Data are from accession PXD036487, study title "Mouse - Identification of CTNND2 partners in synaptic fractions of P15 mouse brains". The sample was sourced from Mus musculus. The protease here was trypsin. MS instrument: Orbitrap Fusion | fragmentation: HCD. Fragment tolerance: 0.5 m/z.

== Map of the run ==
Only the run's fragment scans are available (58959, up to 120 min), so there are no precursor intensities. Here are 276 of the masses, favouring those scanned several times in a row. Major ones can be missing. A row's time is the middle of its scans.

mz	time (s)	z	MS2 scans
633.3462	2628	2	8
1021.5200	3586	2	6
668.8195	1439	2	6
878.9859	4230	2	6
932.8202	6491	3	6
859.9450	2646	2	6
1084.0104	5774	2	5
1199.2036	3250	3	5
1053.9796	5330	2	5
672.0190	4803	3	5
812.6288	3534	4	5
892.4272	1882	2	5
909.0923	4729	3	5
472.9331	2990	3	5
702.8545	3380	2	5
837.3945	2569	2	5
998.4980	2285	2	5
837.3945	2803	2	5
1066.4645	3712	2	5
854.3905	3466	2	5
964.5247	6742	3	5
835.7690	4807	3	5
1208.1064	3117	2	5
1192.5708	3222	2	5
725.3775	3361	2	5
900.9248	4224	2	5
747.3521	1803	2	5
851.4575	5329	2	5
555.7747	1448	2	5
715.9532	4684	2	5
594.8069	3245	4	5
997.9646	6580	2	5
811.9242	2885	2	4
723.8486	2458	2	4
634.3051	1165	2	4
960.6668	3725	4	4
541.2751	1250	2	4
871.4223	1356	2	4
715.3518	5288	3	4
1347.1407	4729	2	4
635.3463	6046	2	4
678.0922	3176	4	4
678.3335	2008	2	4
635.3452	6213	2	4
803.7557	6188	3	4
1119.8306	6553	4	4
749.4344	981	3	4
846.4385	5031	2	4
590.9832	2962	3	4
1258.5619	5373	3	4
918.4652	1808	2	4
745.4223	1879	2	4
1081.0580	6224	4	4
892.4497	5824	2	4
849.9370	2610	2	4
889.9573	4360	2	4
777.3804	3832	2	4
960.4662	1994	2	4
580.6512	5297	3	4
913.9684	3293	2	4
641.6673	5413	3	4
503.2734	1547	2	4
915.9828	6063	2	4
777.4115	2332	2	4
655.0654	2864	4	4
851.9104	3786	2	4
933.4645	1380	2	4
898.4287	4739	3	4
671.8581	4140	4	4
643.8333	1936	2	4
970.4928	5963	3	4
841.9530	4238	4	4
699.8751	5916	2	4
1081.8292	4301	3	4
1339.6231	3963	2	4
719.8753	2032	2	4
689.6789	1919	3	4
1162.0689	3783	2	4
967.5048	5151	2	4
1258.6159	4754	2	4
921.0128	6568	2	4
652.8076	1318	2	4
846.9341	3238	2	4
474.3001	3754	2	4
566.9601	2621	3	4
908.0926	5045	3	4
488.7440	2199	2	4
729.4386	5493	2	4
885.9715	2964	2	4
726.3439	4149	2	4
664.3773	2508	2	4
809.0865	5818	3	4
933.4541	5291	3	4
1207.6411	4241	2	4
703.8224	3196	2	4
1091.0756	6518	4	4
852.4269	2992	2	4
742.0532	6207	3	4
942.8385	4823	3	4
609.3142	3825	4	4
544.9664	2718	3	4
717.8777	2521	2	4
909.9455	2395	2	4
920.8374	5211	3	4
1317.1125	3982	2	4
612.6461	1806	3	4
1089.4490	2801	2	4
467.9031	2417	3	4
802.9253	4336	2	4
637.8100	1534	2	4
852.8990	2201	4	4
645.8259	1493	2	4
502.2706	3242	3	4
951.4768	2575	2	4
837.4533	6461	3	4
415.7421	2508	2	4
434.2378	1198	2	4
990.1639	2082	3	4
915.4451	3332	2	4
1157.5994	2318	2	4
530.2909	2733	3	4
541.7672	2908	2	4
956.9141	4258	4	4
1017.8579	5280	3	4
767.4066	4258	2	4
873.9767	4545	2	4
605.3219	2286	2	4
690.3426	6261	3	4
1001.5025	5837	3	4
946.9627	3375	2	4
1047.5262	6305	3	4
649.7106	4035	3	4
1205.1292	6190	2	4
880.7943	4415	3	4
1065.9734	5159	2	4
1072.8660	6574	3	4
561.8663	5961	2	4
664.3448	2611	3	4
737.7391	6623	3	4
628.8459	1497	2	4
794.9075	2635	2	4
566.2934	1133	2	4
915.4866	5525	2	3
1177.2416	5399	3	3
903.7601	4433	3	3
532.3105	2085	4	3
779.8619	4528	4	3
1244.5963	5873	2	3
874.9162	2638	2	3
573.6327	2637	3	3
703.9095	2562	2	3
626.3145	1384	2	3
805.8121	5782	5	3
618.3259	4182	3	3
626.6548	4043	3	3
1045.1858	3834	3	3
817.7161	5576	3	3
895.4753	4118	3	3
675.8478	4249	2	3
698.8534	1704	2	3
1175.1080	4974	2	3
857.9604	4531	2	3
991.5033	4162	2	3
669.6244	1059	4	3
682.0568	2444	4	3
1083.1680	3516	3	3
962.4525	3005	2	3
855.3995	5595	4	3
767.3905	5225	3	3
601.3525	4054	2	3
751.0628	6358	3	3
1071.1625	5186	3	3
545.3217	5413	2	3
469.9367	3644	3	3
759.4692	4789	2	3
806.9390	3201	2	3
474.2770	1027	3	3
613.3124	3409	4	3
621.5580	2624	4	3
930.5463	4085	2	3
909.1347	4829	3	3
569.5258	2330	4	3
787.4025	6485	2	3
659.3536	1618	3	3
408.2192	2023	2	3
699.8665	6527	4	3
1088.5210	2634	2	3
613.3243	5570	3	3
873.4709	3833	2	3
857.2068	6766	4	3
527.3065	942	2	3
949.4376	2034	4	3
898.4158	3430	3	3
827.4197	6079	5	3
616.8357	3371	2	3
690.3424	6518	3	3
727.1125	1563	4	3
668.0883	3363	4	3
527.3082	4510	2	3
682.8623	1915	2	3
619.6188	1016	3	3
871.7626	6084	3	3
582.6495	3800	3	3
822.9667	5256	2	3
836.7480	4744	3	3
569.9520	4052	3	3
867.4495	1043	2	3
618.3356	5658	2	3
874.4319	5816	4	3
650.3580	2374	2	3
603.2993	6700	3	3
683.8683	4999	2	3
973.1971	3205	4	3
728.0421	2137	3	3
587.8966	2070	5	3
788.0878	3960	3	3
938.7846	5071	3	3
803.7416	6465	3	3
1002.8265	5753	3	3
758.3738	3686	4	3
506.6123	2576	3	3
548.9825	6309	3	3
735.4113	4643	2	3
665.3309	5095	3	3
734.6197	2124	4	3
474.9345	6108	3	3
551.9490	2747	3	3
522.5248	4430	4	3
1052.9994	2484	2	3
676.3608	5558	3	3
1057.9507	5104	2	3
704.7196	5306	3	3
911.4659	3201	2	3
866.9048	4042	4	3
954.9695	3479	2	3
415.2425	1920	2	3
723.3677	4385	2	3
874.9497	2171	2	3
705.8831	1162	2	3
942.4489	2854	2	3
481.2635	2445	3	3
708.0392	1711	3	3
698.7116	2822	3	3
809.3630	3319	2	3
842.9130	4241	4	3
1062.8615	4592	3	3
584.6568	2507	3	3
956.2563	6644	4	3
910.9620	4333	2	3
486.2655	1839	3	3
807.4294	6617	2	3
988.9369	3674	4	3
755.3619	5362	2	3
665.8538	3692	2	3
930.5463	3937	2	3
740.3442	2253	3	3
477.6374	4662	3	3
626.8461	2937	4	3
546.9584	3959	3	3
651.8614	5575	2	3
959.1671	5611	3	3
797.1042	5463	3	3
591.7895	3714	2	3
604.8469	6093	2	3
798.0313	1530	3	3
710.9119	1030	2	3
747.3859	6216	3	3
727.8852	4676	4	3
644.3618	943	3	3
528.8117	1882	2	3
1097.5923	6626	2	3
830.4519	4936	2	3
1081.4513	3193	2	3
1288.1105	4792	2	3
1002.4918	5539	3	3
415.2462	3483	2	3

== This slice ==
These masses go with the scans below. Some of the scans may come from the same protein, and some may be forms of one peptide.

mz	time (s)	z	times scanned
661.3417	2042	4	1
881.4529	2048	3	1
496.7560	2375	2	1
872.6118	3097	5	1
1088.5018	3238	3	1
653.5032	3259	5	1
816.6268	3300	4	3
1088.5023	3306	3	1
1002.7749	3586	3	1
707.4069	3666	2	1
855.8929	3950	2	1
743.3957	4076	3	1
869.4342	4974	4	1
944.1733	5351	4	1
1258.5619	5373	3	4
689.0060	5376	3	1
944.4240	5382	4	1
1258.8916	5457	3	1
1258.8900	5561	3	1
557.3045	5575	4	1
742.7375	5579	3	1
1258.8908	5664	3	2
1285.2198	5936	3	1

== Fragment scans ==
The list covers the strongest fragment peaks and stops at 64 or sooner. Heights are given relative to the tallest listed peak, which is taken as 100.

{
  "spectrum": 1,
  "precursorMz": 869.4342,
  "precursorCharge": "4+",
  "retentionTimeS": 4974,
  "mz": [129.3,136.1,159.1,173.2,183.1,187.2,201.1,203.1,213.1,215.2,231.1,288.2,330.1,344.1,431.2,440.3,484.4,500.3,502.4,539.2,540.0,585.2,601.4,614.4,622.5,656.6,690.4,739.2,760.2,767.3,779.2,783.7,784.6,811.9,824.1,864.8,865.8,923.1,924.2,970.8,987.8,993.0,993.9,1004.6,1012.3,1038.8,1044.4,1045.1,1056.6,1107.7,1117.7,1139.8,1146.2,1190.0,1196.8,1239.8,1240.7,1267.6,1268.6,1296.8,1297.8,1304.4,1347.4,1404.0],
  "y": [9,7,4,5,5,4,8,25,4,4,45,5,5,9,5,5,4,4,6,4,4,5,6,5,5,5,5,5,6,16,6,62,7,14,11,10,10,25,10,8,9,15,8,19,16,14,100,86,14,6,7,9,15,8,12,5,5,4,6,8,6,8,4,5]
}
Matched peaks: none
Candidates: no confident match

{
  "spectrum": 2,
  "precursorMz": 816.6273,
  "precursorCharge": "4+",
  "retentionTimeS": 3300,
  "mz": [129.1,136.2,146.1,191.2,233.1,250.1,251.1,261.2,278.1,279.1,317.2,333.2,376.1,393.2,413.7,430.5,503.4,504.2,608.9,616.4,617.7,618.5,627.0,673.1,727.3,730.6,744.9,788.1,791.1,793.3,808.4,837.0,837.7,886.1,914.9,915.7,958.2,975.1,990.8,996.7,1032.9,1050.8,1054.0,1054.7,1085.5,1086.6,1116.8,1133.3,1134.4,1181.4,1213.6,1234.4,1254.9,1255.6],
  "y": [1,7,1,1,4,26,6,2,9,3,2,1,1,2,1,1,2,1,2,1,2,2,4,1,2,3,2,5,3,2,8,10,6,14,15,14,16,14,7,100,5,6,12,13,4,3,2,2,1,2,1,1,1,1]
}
Matched peaks: 136.2 [immonium Y], 250.1 [a2], 278.1 [b2], 317.2 [y3], 393.2 [b3], 730.6 [y13++], 744.9 [y19+++], 808.4 [y14++], 837.0 [y21+++], 886.1 [y22+++], 914.9 [y23+++], 958.2 [y24+++]
Candidates: {"NYDESFFEDQVHHRPPASEYTM[+15.9949]HLGLK": "90%"}
Source protein: Catenin delta-2 (Ctnnd2, O35927)

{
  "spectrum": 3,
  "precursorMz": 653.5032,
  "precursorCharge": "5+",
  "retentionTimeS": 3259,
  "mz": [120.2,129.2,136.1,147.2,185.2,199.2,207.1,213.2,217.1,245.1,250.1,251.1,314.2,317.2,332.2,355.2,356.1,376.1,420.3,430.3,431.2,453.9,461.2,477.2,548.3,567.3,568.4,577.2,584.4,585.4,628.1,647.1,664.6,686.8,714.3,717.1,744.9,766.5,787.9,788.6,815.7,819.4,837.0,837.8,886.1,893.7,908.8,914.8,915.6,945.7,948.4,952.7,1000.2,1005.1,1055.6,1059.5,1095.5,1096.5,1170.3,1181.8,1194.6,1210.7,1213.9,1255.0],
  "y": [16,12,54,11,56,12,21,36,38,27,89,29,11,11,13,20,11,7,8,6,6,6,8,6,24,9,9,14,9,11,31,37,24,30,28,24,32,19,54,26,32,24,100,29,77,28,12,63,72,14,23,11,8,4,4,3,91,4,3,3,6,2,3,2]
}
Same neutral mass as scan 2, at another charge. Shared peaks include scan 2's y3, y19+++, y21+++, y22+++ and y23+++.
Matched peaks: 120.2 [immonium F], 129.2 [y1-H2O], 136.1 [immonium Y], 147.2 [y1], 250.1 [a2], 317.2 [y3], 376.1 [b3-NH3], 430.3 [y4], 567.3 [y5], 714.3 [y6], 744.9 [y19+++], 787.9 [y20+++], 815.7 [y7], 837.0 [y21+++], 886.1 [y22+++], 914.8 [y23+++], 945.7 [y16++ or b23+++], 1000.2 [b16++], 1059.5 [y18++], 1194.6 [y10], 1255.0 [y21++]
Candidates: {"NYDESFFEDQVHHRPPASEYTM[+15.9949]HLGLK": "99%"}
Source protein: Catenin delta-2 (Ctnnd2, O35927)

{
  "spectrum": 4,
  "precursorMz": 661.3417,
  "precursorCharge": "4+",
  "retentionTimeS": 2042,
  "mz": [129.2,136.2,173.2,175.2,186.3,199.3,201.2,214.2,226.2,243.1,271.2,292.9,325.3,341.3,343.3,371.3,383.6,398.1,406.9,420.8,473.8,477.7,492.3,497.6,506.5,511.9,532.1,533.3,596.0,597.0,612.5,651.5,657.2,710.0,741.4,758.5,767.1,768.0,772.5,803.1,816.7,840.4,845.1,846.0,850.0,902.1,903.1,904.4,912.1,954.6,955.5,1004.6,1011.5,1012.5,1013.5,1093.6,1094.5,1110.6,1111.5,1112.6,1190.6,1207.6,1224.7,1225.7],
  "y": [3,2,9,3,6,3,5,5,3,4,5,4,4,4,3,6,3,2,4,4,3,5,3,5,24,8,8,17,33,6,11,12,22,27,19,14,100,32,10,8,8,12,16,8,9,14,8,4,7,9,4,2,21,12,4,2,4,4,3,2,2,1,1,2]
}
Matched peaks: 129.2 [b2], 175.2 [y1], 226.2 [b3-H2O], 371.3 [b7++], 420.8 [b8++], 506.5 [b10++], 511.9 [y13+++], 596.0 [y10++], 657.2 [p-H2O++++], 710.0 [y12++], 741.4 [b7], 767.1 [y13++], 816.7 [y14++], 840.4 [b8], 845.1 [y15++], 902.1 [y16++], 954.6 [b9], 955.5 [b9 iso1], 1004.6 [y8], 1011.5 [b10], 1012.5 [b10 iso1], 1093.6 [b11-NH3], 1110.6 [b11], 1111.5 [b11 iso1], 1190.6 [y10], 1207.6 [b12-NH3], 1224.7 [b12]
Candidates: {"AGDRLVEVNGVNVEGETHHQVVQR": "99%"}
Source protein: Na(+)/H(+) exchange regulatory cofactor NHE-RF2 (Nherf2, Q9JHL1)

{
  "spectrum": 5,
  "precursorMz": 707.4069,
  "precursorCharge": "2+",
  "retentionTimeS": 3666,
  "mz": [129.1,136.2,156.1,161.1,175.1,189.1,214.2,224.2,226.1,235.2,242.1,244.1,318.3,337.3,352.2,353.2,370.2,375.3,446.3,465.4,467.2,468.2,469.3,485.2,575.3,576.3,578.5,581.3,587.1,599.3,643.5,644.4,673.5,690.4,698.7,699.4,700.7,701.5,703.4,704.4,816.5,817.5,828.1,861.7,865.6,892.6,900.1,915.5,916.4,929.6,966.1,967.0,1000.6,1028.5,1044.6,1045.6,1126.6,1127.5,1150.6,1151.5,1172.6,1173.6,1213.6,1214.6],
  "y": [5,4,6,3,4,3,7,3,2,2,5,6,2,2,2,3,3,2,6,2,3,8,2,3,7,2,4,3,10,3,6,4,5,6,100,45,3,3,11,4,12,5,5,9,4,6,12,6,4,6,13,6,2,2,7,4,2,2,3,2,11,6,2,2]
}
Matched peaks: 175.1 [y1], 214.2 [a2], 224.2 [b2-H2O], 242.1 [b2], 353.2 [b3-NH3], 370.2 [b3], 375.3 [y3], 446.3 [y4], 465.4 [y8++], 467.2 [b4-H2O], 468.2 [b4-NH3], 469.3 [b4-NH3 iso1], 485.2 [b4], 575.3 [y5], 576.3 [y5 iso1], 581.3 [b5-NH3], 587.1 [y10++], 643.5 [y11++], 698.7 [p-H2O++], 703.4 [y6], 704.4 [y6 iso1], 816.5 [y7], 817.5 [y7 iso1], 929.6 [y8], 1044.6 [y9], 1045.6 [y9 iso1], 1126.6 [b10], 1127.5 [b10 iso1], 1172.6 [y10], 1173.6 [y10 iso1]
Candidates: {"QLQDILKEASLR": "99%"}
Source protein: Protein rogdi homolog (Rogdi, Q3TDK6)

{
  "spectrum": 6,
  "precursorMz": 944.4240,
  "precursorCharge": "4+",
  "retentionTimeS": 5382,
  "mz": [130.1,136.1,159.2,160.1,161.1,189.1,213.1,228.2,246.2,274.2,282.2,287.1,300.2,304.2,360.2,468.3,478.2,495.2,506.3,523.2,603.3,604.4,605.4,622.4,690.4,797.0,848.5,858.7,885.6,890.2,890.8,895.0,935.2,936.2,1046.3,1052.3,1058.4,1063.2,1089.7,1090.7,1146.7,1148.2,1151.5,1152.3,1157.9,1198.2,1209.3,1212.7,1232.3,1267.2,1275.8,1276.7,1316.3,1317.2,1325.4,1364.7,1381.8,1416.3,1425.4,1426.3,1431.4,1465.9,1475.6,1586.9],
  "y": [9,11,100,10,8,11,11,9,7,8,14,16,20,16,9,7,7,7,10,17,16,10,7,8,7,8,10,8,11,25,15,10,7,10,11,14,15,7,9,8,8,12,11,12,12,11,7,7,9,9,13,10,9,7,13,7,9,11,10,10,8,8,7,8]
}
Matched peaks: 136.1 [immonium Y], 159.2 [immonium W], 189.1 [b2], 228.2 [b3-H2O], 246.2 [b3], 304.2 [y2], 360.2 [b4], 495.2 [a5], 506.3 [y4], 523.2 [b5], 603.3 [y5], 622.4 [b6], 690.4 [y6], 890.8 [b16++], 1157.9 [b31+++], 1475.6 [y13]
Candidates: {"STGNYVDFYSAARPYSELNYETSHYPASPDSWV with an M+1 precursor": "85%"}
Source protein: Catenin delta-2 (Ctnnd2, O35927)

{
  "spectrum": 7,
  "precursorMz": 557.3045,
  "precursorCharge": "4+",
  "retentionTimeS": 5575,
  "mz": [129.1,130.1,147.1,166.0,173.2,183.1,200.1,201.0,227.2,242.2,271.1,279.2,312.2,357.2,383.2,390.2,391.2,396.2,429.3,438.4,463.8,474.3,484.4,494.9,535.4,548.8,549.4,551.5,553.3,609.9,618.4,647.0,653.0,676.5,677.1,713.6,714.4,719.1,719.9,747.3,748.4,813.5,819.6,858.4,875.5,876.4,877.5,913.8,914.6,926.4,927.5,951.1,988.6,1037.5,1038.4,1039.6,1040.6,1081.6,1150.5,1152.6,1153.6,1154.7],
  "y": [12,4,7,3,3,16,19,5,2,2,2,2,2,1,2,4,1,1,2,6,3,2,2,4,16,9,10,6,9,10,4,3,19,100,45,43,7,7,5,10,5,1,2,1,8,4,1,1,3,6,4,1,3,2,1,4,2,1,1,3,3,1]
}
Matched peaks: 129.1 [y1-H2O], 147.1 [y1], 183.1 [b2-NH3], 200.1 [b2], 271.1 [b3], 390.2 [y3], 438.4 [y7++], 494.9 [y8++], 551.5 [y9++], 609.9 [y15+++], 618.4 [y5], 653.0 [y16+++], 676.5 [b12++], 747.3 [y6], 748.4 [y6 iso1], 875.5 [y7], 876.4 [y7 iso1], 988.6 [y8]
Candidates: {"AQAEVDRLLEILKEVENEK": "99%"}
Source protein: ERC protein 2 (Erc2, Q6PH08)

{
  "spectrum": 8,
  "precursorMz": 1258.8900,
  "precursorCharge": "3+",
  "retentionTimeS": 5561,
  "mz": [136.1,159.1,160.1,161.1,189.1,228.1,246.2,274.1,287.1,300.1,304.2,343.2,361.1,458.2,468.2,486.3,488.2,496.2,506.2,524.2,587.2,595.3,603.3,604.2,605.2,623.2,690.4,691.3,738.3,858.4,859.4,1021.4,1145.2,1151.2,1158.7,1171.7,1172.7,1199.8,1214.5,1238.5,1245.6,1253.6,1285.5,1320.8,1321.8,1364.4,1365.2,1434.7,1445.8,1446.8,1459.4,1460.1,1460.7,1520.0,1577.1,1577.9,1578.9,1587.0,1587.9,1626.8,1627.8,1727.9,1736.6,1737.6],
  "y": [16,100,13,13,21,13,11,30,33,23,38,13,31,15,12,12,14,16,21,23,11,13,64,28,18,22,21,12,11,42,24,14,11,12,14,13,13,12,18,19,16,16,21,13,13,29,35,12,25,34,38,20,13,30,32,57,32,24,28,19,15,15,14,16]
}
Matched peaks: 136.1 [immonium Y], 159.1 [immonium W], 189.1 [b2], 228.1 [b3-H2O], 246.2 [b3], 287.1 [y2-NH3], 304.2 [y2], 343.2 [b4-H2O], 361.1 [b4], 488.2 [y4-H2O], 506.2 [y4], 524.2 [b5], 595.3 [a6], 603.3 [y5], 604.2 [y5 iso1], 623.2 [b6], 690.4 [y6], 691.3 [y6 iso1], 738.3 [b7 or y13++], 858.4 [y8], 859.4 [y8 iso1], 1021.4 [y9], 1171.7 [y20++], 1245.6 [y11], 1285.5 [y22++], 1320.8 [y23++], 1364.4 [y24++], 1445.8 [y25++], 1459.4 [b25++], 1577.1 [y27++], 1577.9 [b28-H2O++], 1587.0 [b28++], 1736.6 [b31++]
Candidates: {"STGN[+0.9840]YVDFYSAARPYSELNYETSHYPASPDSWV": "98%"}
Source protein: Catenin delta-2 (Ctnnd2, O35927)

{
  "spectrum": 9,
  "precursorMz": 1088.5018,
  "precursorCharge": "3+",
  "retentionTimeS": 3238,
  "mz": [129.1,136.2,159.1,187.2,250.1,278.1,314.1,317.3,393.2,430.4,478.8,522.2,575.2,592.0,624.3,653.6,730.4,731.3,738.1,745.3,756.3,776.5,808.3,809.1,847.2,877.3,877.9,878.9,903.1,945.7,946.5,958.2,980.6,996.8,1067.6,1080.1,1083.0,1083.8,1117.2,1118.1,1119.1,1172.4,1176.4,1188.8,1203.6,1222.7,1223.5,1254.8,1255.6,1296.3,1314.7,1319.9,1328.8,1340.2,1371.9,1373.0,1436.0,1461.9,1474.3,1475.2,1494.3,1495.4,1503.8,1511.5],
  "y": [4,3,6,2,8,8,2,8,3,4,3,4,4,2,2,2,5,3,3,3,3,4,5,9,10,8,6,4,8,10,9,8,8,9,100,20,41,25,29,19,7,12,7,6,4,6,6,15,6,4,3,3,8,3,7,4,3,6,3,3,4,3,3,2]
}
Same neutral mass as scan 2, at another charge. The peaks in common include that scan's b2, b3, y3, y13++, y14++ and y24+++.
Matched peaks: 129.1 [y1-H2O], 136.2 [immonium Y], 159.1 [y3++], 250.1 [a2], 278.1 [b2], 317.3 [y3], 393.2 [b3], 430.4 [y4], 522.2 [b4], 730.4 [y13++], 808.3 [y14++], 877.3 [y15++], 945.7 [y16++ or b23+++], 958.2 [y24+++], 1172.4 [y20-H2O++ or y20-NH3++], 1254.8 [y21++], 1371.9 [y23++], 1474.3 [b24++], 1511.5 [b12]
Candidates: {"NYDESFFEDQVHHRPPASEYTM[+15.9949]HLGLK": "90%"}
Source protein: Catenin delta-2 (Ctnnd2, O35927)

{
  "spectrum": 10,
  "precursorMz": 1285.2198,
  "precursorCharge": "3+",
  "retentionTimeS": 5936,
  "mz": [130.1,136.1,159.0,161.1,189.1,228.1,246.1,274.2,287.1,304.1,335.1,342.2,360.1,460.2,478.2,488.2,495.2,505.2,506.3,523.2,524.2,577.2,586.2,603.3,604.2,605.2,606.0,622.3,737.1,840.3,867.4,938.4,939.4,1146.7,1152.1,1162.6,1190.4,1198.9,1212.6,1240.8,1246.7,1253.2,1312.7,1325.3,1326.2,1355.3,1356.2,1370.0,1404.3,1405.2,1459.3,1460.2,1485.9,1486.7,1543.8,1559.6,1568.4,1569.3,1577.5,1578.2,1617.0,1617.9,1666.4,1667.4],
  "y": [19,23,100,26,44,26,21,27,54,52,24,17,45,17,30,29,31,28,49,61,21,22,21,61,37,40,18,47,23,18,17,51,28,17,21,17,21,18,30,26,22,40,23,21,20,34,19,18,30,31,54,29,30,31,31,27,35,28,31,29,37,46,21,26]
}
Compared with scan 8, the neutral mass is about 78.99 Da heavier. Recurring here: that scan's b2, b3, y2, y4 and y5. Moved by the same mass, divided by the ion's charge: that scan's y22++ to 1325.3, y24++ to 1404.3, y27++ to 1617.0.
Matched peaks: 136.1 [immonium Y], 159.0 [immonium W], 161.1 [a2], 189.1 [b2], 228.1 [b3-H2O], 246.1 [b3], 304.1 [y2], 342.2 [b4-H2O], 360.1 [b4], 488.2 [y4-H2O], 495.2 [a5], 505.2 [b5-H2O], 506.3 [y4], 523.2 [b5], 524.2 [b5 iso1], 603.3 [y5], 622.3 [b6], 840.3 [y8-H3PO4], 867.4 [b8-NH3], 938.4 [y8], 939.4 [y8 iso1], 1162.6 [y20-H3PO4++], 1325.3 [y22++], 1355.3 [y24-H3PO4++], 1404.3 [y24++], 1485.9 [y25++], 1559.6 [y26++], 1577.5 [b28-H3PO4++], 1617.0 [y27++], 1666.4 [y28++]
Candidates: {"STGNYVDFYSAARPYSELNYETSHYPAS[+79.9663]PDSWV": "70%", "STGNYVDFYSAARPYS[+79.9663]ELNYETSHYPASPDSWV": "5%"}
Source protein: Catenin delta-2 (Ctnnd2, O35927), if the peptide is right

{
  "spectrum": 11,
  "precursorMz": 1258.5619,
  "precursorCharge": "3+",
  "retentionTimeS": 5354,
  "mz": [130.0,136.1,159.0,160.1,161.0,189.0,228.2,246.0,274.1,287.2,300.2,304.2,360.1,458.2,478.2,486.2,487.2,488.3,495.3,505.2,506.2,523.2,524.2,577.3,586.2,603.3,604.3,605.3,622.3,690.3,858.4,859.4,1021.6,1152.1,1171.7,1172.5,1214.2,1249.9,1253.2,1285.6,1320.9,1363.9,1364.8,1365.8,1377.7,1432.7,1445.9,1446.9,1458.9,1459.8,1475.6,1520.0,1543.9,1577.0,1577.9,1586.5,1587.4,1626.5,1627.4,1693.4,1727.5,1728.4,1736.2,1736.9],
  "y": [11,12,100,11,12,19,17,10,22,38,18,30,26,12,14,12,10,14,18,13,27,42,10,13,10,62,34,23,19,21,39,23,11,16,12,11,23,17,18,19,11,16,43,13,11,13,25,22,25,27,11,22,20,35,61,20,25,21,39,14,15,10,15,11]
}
Compared with scan 8, this peptide measures about 0.98 Da lighter. Shared peaks include scan 8's y6, y8, y9, y20++, y23++, y24++, y25++ and y27++.
Matched peaks: 136.1 [immonium Y], 159.0 [immonium W], 161.0 [a2], 189.0 [b2], 228.2 [b3-H2O], 246.0 [b3], 287.2 [y2-NH3], 304.2 [y2], 360.1 [b4], 488.3 [y4-H2O], 495.3 [a5], 505.2 [b5-H2O], 506.2 [y4], 523.2 [b5], 524.2 [b5 iso1], 603.3 [y5], 622.3 [b6], 690.3 [y6], 858.4 [y8], 859.4 [y8 iso1], 1021.6 [y9], 1171.7 [y20++], 1249.9 [y21++], 1320.9 [y23++], 1363.9 [y24++], 1432.7 [b13], 1445.9 [y25++], 1458.9 [b25++], 1475.6 [y13], 1577.0 [y27++], 1586.5 [b28++], 1626.5 [y28++], 1736.2 [b31++]
Candidates: {"STGNYVDFYSAARPYSELNYETSHYPASPDSWV": "99%"}
Source protein: Catenin delta-2 (Ctnnd2, O35927)

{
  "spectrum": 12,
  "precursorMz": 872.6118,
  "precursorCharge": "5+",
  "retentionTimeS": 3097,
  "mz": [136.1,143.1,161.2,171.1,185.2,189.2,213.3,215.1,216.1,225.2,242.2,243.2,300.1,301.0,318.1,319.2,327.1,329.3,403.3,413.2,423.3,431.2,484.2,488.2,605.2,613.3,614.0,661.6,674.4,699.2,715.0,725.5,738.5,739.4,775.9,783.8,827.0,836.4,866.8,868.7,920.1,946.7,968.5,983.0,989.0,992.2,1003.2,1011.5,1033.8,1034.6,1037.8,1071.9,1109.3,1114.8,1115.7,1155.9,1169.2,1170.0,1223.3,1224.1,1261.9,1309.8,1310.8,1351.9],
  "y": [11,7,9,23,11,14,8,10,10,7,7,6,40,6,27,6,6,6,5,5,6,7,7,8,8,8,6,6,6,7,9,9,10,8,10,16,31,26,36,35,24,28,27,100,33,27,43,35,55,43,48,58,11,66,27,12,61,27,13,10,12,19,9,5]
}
Matched peaks: none
Candidates: unassigned

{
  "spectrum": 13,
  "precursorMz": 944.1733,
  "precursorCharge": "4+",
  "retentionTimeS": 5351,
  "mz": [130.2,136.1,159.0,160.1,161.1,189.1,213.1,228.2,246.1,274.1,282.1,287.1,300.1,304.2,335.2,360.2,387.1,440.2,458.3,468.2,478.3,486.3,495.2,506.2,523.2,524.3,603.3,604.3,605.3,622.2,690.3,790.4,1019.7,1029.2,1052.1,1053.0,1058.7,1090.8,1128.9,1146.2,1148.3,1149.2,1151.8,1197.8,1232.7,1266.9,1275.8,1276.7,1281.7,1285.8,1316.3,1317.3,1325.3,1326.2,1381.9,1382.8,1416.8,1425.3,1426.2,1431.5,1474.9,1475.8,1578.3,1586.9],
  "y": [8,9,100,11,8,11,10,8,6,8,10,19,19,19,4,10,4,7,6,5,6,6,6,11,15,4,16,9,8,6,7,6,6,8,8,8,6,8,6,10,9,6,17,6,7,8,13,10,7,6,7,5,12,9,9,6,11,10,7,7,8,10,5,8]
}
The same neutral mass as scan 11, at another charge and at about the same time. Shared peaks include that scan's b3, b4, b5, b6, y2, y5, y6 and y13.
Matched peaks: 136.1 [immonium Y], 159.0 [immonium W], 189.1 [b2], 228.2 [b3-H2O], 246.1 [b3], 304.2 [y2], 360.2 [b4], 495.2 [a5], 506.2 [y4 or b5-NH3], 523.2 [b5], 524.3 [b5 iso1], 603.3 [y5], 622.2 [b6], 690.3 [y6], 1475.8 [y13]
Candidates: {"STGNYVDFYSAARPYSELNYETSHYPASPDSWV": "90%"}
Source protein: Catenin delta-2 (Ctnnd2, O35927)

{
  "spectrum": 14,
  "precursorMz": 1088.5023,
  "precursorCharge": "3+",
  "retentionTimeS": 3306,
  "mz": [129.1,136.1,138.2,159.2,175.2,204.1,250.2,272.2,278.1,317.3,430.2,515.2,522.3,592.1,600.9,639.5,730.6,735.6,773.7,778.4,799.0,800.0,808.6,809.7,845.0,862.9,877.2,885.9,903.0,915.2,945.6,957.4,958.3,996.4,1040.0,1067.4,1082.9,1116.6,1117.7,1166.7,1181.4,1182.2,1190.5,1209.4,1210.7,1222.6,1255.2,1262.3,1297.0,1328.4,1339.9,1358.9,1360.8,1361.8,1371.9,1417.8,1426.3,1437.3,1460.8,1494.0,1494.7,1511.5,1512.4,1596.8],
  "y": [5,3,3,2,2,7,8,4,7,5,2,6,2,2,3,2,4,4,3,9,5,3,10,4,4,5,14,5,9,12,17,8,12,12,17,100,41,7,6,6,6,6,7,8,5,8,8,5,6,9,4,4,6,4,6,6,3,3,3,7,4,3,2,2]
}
Same precursor as scan 9. Shared peaks include scan 9's y3, y3++, y4, y13++, y14++, y15++, y23++ and y24+++.
Matched peaks: 129.1 [y1-H2O], 136.1 [immonium Y], 159.2 [y3++], 250.2 [a2], 278.1 [b2], 317.3 [y3], 430.2 [y4], 522.3 [b4], 592.1 [b5-NH3], 730.6 [y13++], 808.6 [y14++], 877.2 [y15++], 903.0 [b14++], 915.2 [y23+++], 945.6 [y16++ or b23+++], 958.3 [y24+++], 996.4 [y25+++ or b25-H2O+++], 1040.0 [b26+++], 1082.9 [p-H2O+++], 1116.6 [y19++], 1181.4 [y20++], 1328.4 [y22++], 1371.9 [y23++], 1417.8 [b23++], 1511.5 [b12], 1512.4 [b12 iso1]
Candidates: {"NYDESFFEDQVHHRPPASEYTM[+15.9949]HLGLK": "90%"}
Source protein: Catenin delta-2 (Ctnnd2, O35927)

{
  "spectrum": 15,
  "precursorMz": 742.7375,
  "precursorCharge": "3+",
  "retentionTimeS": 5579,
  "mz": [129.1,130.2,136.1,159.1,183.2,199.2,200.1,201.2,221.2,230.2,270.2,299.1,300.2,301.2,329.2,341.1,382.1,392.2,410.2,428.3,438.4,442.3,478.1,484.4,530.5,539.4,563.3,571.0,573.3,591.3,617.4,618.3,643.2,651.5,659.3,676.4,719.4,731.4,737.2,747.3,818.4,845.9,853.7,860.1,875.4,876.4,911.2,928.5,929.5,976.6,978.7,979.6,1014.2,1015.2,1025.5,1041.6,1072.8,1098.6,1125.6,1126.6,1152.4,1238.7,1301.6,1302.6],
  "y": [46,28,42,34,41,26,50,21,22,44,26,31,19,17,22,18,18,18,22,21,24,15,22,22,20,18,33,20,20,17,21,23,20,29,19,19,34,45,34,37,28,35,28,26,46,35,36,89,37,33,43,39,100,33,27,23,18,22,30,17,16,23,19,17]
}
The same neutral mass as scan 7, at another charge and at about the same time. Recurring here: scan 7's b2, y5, y6, y7 and y7++.
Matched peaks: 129.1 [y1-H2O], 200.1 [b2], 382.1 [b4-H2O], 438.4 [y7++], 442.3 [b8++], 563.3 [b10++], 618.3 [y5], 676.4 [b12++ or y17+++], 719.4 [y18+++], 731.4 [b13-H2O++], 747.3 [y6], 875.4 [y7], 978.7 [y16++], 1014.2 [y17++], 1125.6 [b10], 1126.6 [b10 iso1], 1238.7 [b11]
Candidates: {"AQAEVDRLLEILKEVENEK": "90%"}
Source protein: ERC protein 2 (Erc2, Q6PH08)

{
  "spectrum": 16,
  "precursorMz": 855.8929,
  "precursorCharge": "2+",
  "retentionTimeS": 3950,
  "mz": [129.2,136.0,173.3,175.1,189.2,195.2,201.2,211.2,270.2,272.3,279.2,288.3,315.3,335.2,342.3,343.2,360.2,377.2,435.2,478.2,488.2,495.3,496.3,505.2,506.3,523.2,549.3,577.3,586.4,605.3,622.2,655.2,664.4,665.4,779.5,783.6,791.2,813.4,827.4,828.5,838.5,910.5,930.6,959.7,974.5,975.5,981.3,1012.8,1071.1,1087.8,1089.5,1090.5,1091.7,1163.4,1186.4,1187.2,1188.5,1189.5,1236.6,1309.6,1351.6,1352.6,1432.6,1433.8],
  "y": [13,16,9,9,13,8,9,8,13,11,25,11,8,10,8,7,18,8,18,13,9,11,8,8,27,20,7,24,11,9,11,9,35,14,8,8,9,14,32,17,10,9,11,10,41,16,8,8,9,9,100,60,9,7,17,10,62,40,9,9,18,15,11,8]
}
Against scan 11, the neutral mass is about 2062.89 Da lighter. Shared peaks include scan 11's b2, b4, b5, b6 and b13.
Matched peaks: 136.0 [immonium Y], 189.2 [b2], 279.2 [y2], 342.3 [b4-H2O], 360.2 [b4], 435.2 [y3], 488.2 [y4-H2O], 495.3 [a5], 505.2 [b5-H2O], 506.3 [y4], 523.2 [b5], 577.3 [y5], 605.3 [b6-NH3], 622.2 [b6], 664.4 [y6], 665.4 [y6 iso1], 827.4 [y7], 828.5 [y7 iso1], 974.5 [y8], 975.5 [y8 iso1], 1089.5 [y9], 1090.5 [y9 iso1], 1188.5 [y10], 1189.5 [y10 iso1], 1351.6 [y11], 1352.6 [y11 iso1], 1432.6 [b13], 1433.8 [b13 iso1]
Candidates: {"STGNYVDFYSAARPY": "99%"}
Source protein: Catenin delta-2 (Ctnnd2, O35927)

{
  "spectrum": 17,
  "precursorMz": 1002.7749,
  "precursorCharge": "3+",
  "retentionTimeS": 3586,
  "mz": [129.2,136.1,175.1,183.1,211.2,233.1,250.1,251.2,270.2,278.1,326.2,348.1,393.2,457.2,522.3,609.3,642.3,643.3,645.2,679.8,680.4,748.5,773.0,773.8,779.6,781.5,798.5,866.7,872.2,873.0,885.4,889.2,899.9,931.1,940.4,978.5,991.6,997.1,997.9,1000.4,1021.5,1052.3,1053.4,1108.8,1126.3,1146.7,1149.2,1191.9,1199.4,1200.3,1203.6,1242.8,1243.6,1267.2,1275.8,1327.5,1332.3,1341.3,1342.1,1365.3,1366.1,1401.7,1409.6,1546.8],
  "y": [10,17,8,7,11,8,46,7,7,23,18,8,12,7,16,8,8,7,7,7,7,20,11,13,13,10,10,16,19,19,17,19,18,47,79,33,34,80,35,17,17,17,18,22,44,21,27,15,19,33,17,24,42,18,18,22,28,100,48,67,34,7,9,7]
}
Compared with scan 3, this peptide measures about 257.18 Da lighter. Recurring here: scan 3's b16++. Shifted by that mass, divided by the ion's charge: that scan's y6 to 457.2 (y4 here), y21++ to 1126.3 (y19++ here).
Matched peaks: 136.1 [immonium Y], 250.1 [a2], 278.1 [b2], 326.2 [y3], 393.2 [b3], 457.2 [y4], 522.3 [b4], 609.3 [b5], 679.8 [y12++], 748.5 [y13++], 866.7 [y15++], 872.2 [y22+++], 885.4 [b7-H2O], 940.4 [b23+++], 997.1 [p-H2O+++], 1000.4 [b16++], 1052.3 [y18++], 1126.3 [y19++], 1199.4 [y20++], 1275.8 [b21++], 1332.3 [b22-H2O++], 1341.3 [b22++], 1365.3 [y23++], 1409.6 [b23++]
Candidates: {"NYDESFFEDQVHHRPPASEYTMHLG": "99%"}
Source protein: Catenin delta-2 (Ctnnd2, O35927)

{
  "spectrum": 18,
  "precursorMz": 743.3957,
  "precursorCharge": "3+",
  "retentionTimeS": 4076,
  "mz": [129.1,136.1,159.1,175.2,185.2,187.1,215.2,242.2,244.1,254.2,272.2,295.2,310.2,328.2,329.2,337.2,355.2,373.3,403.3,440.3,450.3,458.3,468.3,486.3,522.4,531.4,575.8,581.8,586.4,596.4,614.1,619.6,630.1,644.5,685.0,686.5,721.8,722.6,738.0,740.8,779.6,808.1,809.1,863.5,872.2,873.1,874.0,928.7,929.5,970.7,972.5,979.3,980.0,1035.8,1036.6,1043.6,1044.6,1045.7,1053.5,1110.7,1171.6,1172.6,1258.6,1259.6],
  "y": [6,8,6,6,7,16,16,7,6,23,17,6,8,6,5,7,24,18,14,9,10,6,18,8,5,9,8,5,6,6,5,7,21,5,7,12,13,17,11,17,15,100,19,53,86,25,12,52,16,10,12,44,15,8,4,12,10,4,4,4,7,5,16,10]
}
Matched peaks: 159.1 [b2], 175.2 [y1], 187.1 [b4++], 244.1 [a3], 254.2 [b3-H2O or y2-H2O], 272.2 [y2 or b3], 355.2 [b4-H2O], 373.3 [b4], 403.3 [y3], 468.3 [b5-H2O], 486.3 [b5], 522.4 [y9++], 531.4 [y4], 596.4 [b6-H2O], 630.1 [y11++], 644.5 [y5], 686.5 [y12++ or b14++], 721.8 [y13++], 779.6 [y14++], 808.1 [y15++], 872.2 [y16++], 928.7 [y17++], 972.5 [y8], 979.3 [y18++ or b19++], 1035.8 [y19++], 1043.6 [y9], 1044.6 [y9 iso1], 1171.6 [y10], 1172.6 [y10 iso1], 1258.6 [y11], 1259.6 [y11 iso1]
Candidates: {"GTLTLQGDALSQADVNLKMPR": "99%"}
Source protein: Protein rogdi homolog (Rogdi, Q3TDK6)

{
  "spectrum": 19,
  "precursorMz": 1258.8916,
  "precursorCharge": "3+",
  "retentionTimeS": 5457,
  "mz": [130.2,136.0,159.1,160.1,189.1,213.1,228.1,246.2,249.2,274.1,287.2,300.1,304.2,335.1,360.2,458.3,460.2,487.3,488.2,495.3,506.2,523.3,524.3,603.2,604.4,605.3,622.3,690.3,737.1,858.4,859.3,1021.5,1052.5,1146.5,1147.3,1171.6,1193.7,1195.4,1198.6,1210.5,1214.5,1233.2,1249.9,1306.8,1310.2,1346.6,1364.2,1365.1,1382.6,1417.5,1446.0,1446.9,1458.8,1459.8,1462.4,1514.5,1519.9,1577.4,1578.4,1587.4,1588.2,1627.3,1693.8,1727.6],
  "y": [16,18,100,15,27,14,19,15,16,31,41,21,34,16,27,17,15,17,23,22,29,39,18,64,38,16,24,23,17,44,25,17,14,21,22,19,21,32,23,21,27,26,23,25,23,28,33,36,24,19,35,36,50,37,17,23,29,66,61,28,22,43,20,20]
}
Matched peaks: 136.0 [immonium Y], 159.1 [immonium W], 189.1 [b2], 228.1 [b3-H2O], 246.2 [b3], 304.2 [y2], 360.2 [b4], 488.2 [y4-H2O], 506.2 [y4], 523.3 [b5], 524.3 [b5 iso1], 603.2 [y5], 622.3 [b6], 690.3 [y6], 858.4 [y8], 859.3 [y8 iso1], 1021.5 [y9], 1171.6 [y20++], 1214.5 [b21++], 1249.9 [y21++], 1346.6 [y12], 1364.2 [y24++], 1446.0 [y25++], 1458.8 [b25++]
Candidates: {"STGNYVDFYSAARPYSELNYETSHYPASPDSWV with an M+1 precursor": "45%", "STGNYVDFYSAARPYSELN[+0.9840]YETSHYPASPDSWV": "35%"}
Source protein: Catenin delta-2 (Ctnnd2, O35927), if the peptide is right

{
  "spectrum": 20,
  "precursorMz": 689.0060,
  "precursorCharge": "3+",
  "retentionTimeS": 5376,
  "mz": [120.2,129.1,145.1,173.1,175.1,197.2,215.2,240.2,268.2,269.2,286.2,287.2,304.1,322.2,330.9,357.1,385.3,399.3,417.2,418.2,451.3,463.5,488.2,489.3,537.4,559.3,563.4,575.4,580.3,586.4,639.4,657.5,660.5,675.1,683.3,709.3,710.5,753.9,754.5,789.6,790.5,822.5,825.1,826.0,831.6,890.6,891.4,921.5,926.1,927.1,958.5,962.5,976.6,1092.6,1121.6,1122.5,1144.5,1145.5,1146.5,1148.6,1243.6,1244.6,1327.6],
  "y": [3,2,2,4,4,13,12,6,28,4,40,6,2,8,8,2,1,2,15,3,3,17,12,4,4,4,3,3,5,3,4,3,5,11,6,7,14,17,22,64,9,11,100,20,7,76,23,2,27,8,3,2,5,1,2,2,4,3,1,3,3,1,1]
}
Matched peaks: 120.2 [immonium F], 175.1 [y1], 197.2 [b2-H2O], 215.2 [b2], 268.2 [b3-H2O], 286.2 [b3], 322.2 [y2], 417.2 [b4], 418.2 [b4 iso1], 451.3 [y3], 488.2 [b5], 489.3 [b5 iso1], 537.4 [b11++], 559.3 [b6], 563.4 [y4-NH3], 580.3 [y4], 639.4 [y10++], 675.1 [y11++], 709.3 [y5], 710.5 [y12++], 753.9 [y13++], 789.6 [y14++], 822.5 [y6], 825.1 [y15++], 890.6 [y16++], 921.5 [y7], 926.1 [y17++], 976.6 [y18++], 1144.5 [b12], 1145.5 [b12 iso1], 1148.6 [y9], 1243.6 [b13], 1244.6 [b13 iso1]
Candidates: {"[+42.0106]-ATAMAASAAERAVLEEEFR": "99%"}
Source protein: Protein rogdi homolog (Rogdi, Q3TDK6)

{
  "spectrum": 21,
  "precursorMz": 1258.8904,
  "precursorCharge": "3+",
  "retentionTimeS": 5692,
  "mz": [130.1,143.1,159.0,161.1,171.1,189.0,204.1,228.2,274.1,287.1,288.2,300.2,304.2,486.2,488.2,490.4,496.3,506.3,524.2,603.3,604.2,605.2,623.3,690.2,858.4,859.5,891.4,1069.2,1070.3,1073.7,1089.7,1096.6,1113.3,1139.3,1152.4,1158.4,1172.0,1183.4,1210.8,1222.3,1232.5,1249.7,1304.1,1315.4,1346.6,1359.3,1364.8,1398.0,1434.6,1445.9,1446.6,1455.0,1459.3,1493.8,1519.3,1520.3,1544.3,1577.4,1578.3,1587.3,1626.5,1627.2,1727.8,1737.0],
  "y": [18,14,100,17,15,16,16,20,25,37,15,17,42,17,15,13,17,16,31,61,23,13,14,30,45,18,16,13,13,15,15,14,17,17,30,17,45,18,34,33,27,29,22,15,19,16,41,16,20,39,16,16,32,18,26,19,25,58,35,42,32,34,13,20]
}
Matched peaks: 159.0 [immonium W], 161.1 [a2], 171.1 [b2-H2O], 189.0 [b2], 228.2 [b3-H2O], 304.2 [y2], 488.2 [y4-H2O], 506.3 [y4], 603.3 [y5], 604.2 [y5 iso1], 623.3 [y11++], 690.2 [y6], 858.4 [y8], 859.5 [y8 iso1], 1069.2 [b19++], 1139.3 [y29+++], 1158.4 [y10], 1172.0 [y20++], 1346.6 [y12], 1364.8 [y24++], 1445.9 [y25++], 1459.3 [b25++], 1577.4 [y27++], 1626.5 [y28++ or b29-H2O++]
Candidates: {"STGNYVDFYSAARPYSELN[+0.9840]YETSHYPASPDSWV": "50%", "STGN[+0.9840]YVDFYSAARPYSELNYETSHYPASPDSWV": "40%"}
Source protein: Catenin delta-2 (Ctnnd2, O35927)

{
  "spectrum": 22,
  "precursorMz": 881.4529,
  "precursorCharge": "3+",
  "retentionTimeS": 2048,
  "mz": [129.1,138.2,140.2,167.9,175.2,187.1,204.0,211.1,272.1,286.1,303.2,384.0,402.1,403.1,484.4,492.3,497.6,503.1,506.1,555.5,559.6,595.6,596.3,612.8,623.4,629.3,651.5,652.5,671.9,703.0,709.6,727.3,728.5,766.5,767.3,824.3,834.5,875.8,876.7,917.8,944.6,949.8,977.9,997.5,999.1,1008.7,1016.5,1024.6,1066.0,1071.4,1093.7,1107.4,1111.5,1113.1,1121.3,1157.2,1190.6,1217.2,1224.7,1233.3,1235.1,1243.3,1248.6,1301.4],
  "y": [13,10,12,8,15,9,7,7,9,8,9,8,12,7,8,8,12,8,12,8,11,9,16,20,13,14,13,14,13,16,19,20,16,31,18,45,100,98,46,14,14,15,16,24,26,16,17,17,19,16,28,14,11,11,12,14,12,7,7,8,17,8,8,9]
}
Same neutral mass as scan 4, at another charge and at about the same time. The peaks in common include scan 4's b2, b12, y1 and y10.
Matched peaks: 129.1 [b2], 175.2 [y1], 286.1 [y2-NH3], 303.2 [y2], 402.1 [y3], 484.4 [y4-NH3], 503.1 [y8++], 612.8 [b12++], 629.3 [y5], 727.3 [b14++], 766.5 [y6], 767.3 [y6 iso1], 875.8 [p-H2O+++], 1066.0 [y19++], 1071.4 [b20++], 1121.3 [b21++], 1190.6 [y10], 1224.7 [b12], 1248.6 [y22-H2O++]
Candidates: {"AGDRLVEVNGVNVEGETHHQVVQR": "99%"}
Source protein: Na(+)/H(+) exchange regulatory cofactor NHE-RF2 (Nherf2, Q9JHL1)

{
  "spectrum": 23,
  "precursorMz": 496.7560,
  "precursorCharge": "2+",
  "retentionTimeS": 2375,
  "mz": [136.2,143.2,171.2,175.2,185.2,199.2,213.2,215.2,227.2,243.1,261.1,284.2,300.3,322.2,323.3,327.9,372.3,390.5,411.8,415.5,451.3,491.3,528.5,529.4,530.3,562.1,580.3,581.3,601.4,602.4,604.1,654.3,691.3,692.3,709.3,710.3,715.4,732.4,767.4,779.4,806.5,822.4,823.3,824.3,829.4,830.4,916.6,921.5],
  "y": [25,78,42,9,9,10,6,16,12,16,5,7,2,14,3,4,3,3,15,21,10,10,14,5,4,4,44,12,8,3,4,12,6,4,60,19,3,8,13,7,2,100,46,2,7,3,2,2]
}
Relative to scan 20, this peptide measures about 1072.50 Da lighter. Recurring here: scan 20's y1, y2, y3, y4, y5, y6 and y7. Shifted by that mass: scan 20's b13 to 171.2 (b2 here).
Matched peaks: 143.2 [a2], 171.2 [b2], 175.2 [y1], 284.2 [b3], 322.2 [y2], 411.8 [y6++], 451.3 [y3], 580.3 [y4], 581.3 [y4 iso1], 691.3 [y5-H2O], 709.3 [y5], 710.3 [y5 iso1], 822.4 [y6], 823.3 [y6 iso1], 921.5 [y7]
Candidates: {"AVLEEEFR": "99%"}
Source protein: Protein rogdi homolog (Rogdi, Q3TDK6)

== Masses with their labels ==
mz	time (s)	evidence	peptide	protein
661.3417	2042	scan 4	AGDRLVEVNGVNVEGETHHQVVQR	Nherf2
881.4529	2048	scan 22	AGDRLVEVNGVNVEGETHHQVVQR	Nherf2
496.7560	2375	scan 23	AVLEEEFR	Rogdi
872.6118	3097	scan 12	unassigned	-
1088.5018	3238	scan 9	NYDESFFEDQVHHRPPASEYTM[+15.9949]HLGLK	Ctnnd2
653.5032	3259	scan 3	NYDESFFEDQVHHRPPASEYTM[+15.9949]HLGLK	Ctnnd2
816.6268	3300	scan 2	NYDESFFEDQVHHRPPASEYTM[+15.9949]HLGLK	Ctnnd2
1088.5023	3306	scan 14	NYDESFFEDQVHHRPPASEYTM[+15.9949]HLGLK	Ctnnd2
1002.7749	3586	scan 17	NYDESFFEDQVHHRPPASEYTMHLG	Ctnnd2
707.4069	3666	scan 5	QLQDILKEASLR	Rogdi
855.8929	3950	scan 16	STGNYVDFYSAARPY	Ctnnd2
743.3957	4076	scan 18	GTLTLQGDALSQADVNLKMPR	Rogdi
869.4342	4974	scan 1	unassigned	-
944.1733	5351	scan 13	STGNYVDFYSAARPYSELNYETSHYPASPDSWV	Ctnnd2
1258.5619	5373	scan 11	STGNYVDFYSAARPYSELNYETSHYPASPDSWV	Ctnnd2
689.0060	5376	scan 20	[+42.0106]-ATAMAASAAERAVLEEEFR	Rogdi
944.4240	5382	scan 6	STGNYVDFYSAARPYSELNYETSHYPASPDSWV with an M+1 precursor	Ctnnd2
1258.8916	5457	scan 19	STGNYVDFYSAARPYSELNYETSHYPASPDSWV with an M+1 precursor (only a guess)	Ctnnd2, if the peptide is right
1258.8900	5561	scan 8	STGN[+0.9840]YVDFYSAARPYSELNYETSHYPASPDSWV	Ctnnd2
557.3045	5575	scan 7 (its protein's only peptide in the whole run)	AQAEVDRLLEILKEVENEK	Erc2 (rests on one peptide)
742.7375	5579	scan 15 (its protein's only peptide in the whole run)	AQAEVDRLLEILKEVENEK	Erc2 (rests on one peptide)
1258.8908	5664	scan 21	STGNYVDFYSAARPYSELN[+0.9840]YETSHYPASPDSWV (site uncertain)	Ctnnd2
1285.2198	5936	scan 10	STGNYVDFYSAARPYSELNYETSHYPAS[+79.9663]PDSWV (uncertain)	Ctnnd2, if the peptide is right

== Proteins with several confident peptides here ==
- Scans 2, 3, 6, 8, 9, 11, 13, 14, 16, 17 and 21: 4 peptides of Catenin delta-2 (Ctnnd2, O35927). These scans cover residues 1188-1247 of its 1247 residues. Scans 10 and 19 may belong here too.
- Scans 5, 18, 20 and 23: 4 peptides of Protein rogdi homolog (Rogdi, Q3TDK6). These scans cover residues 2-20, 33-44 and 73-93 of its 287 residues.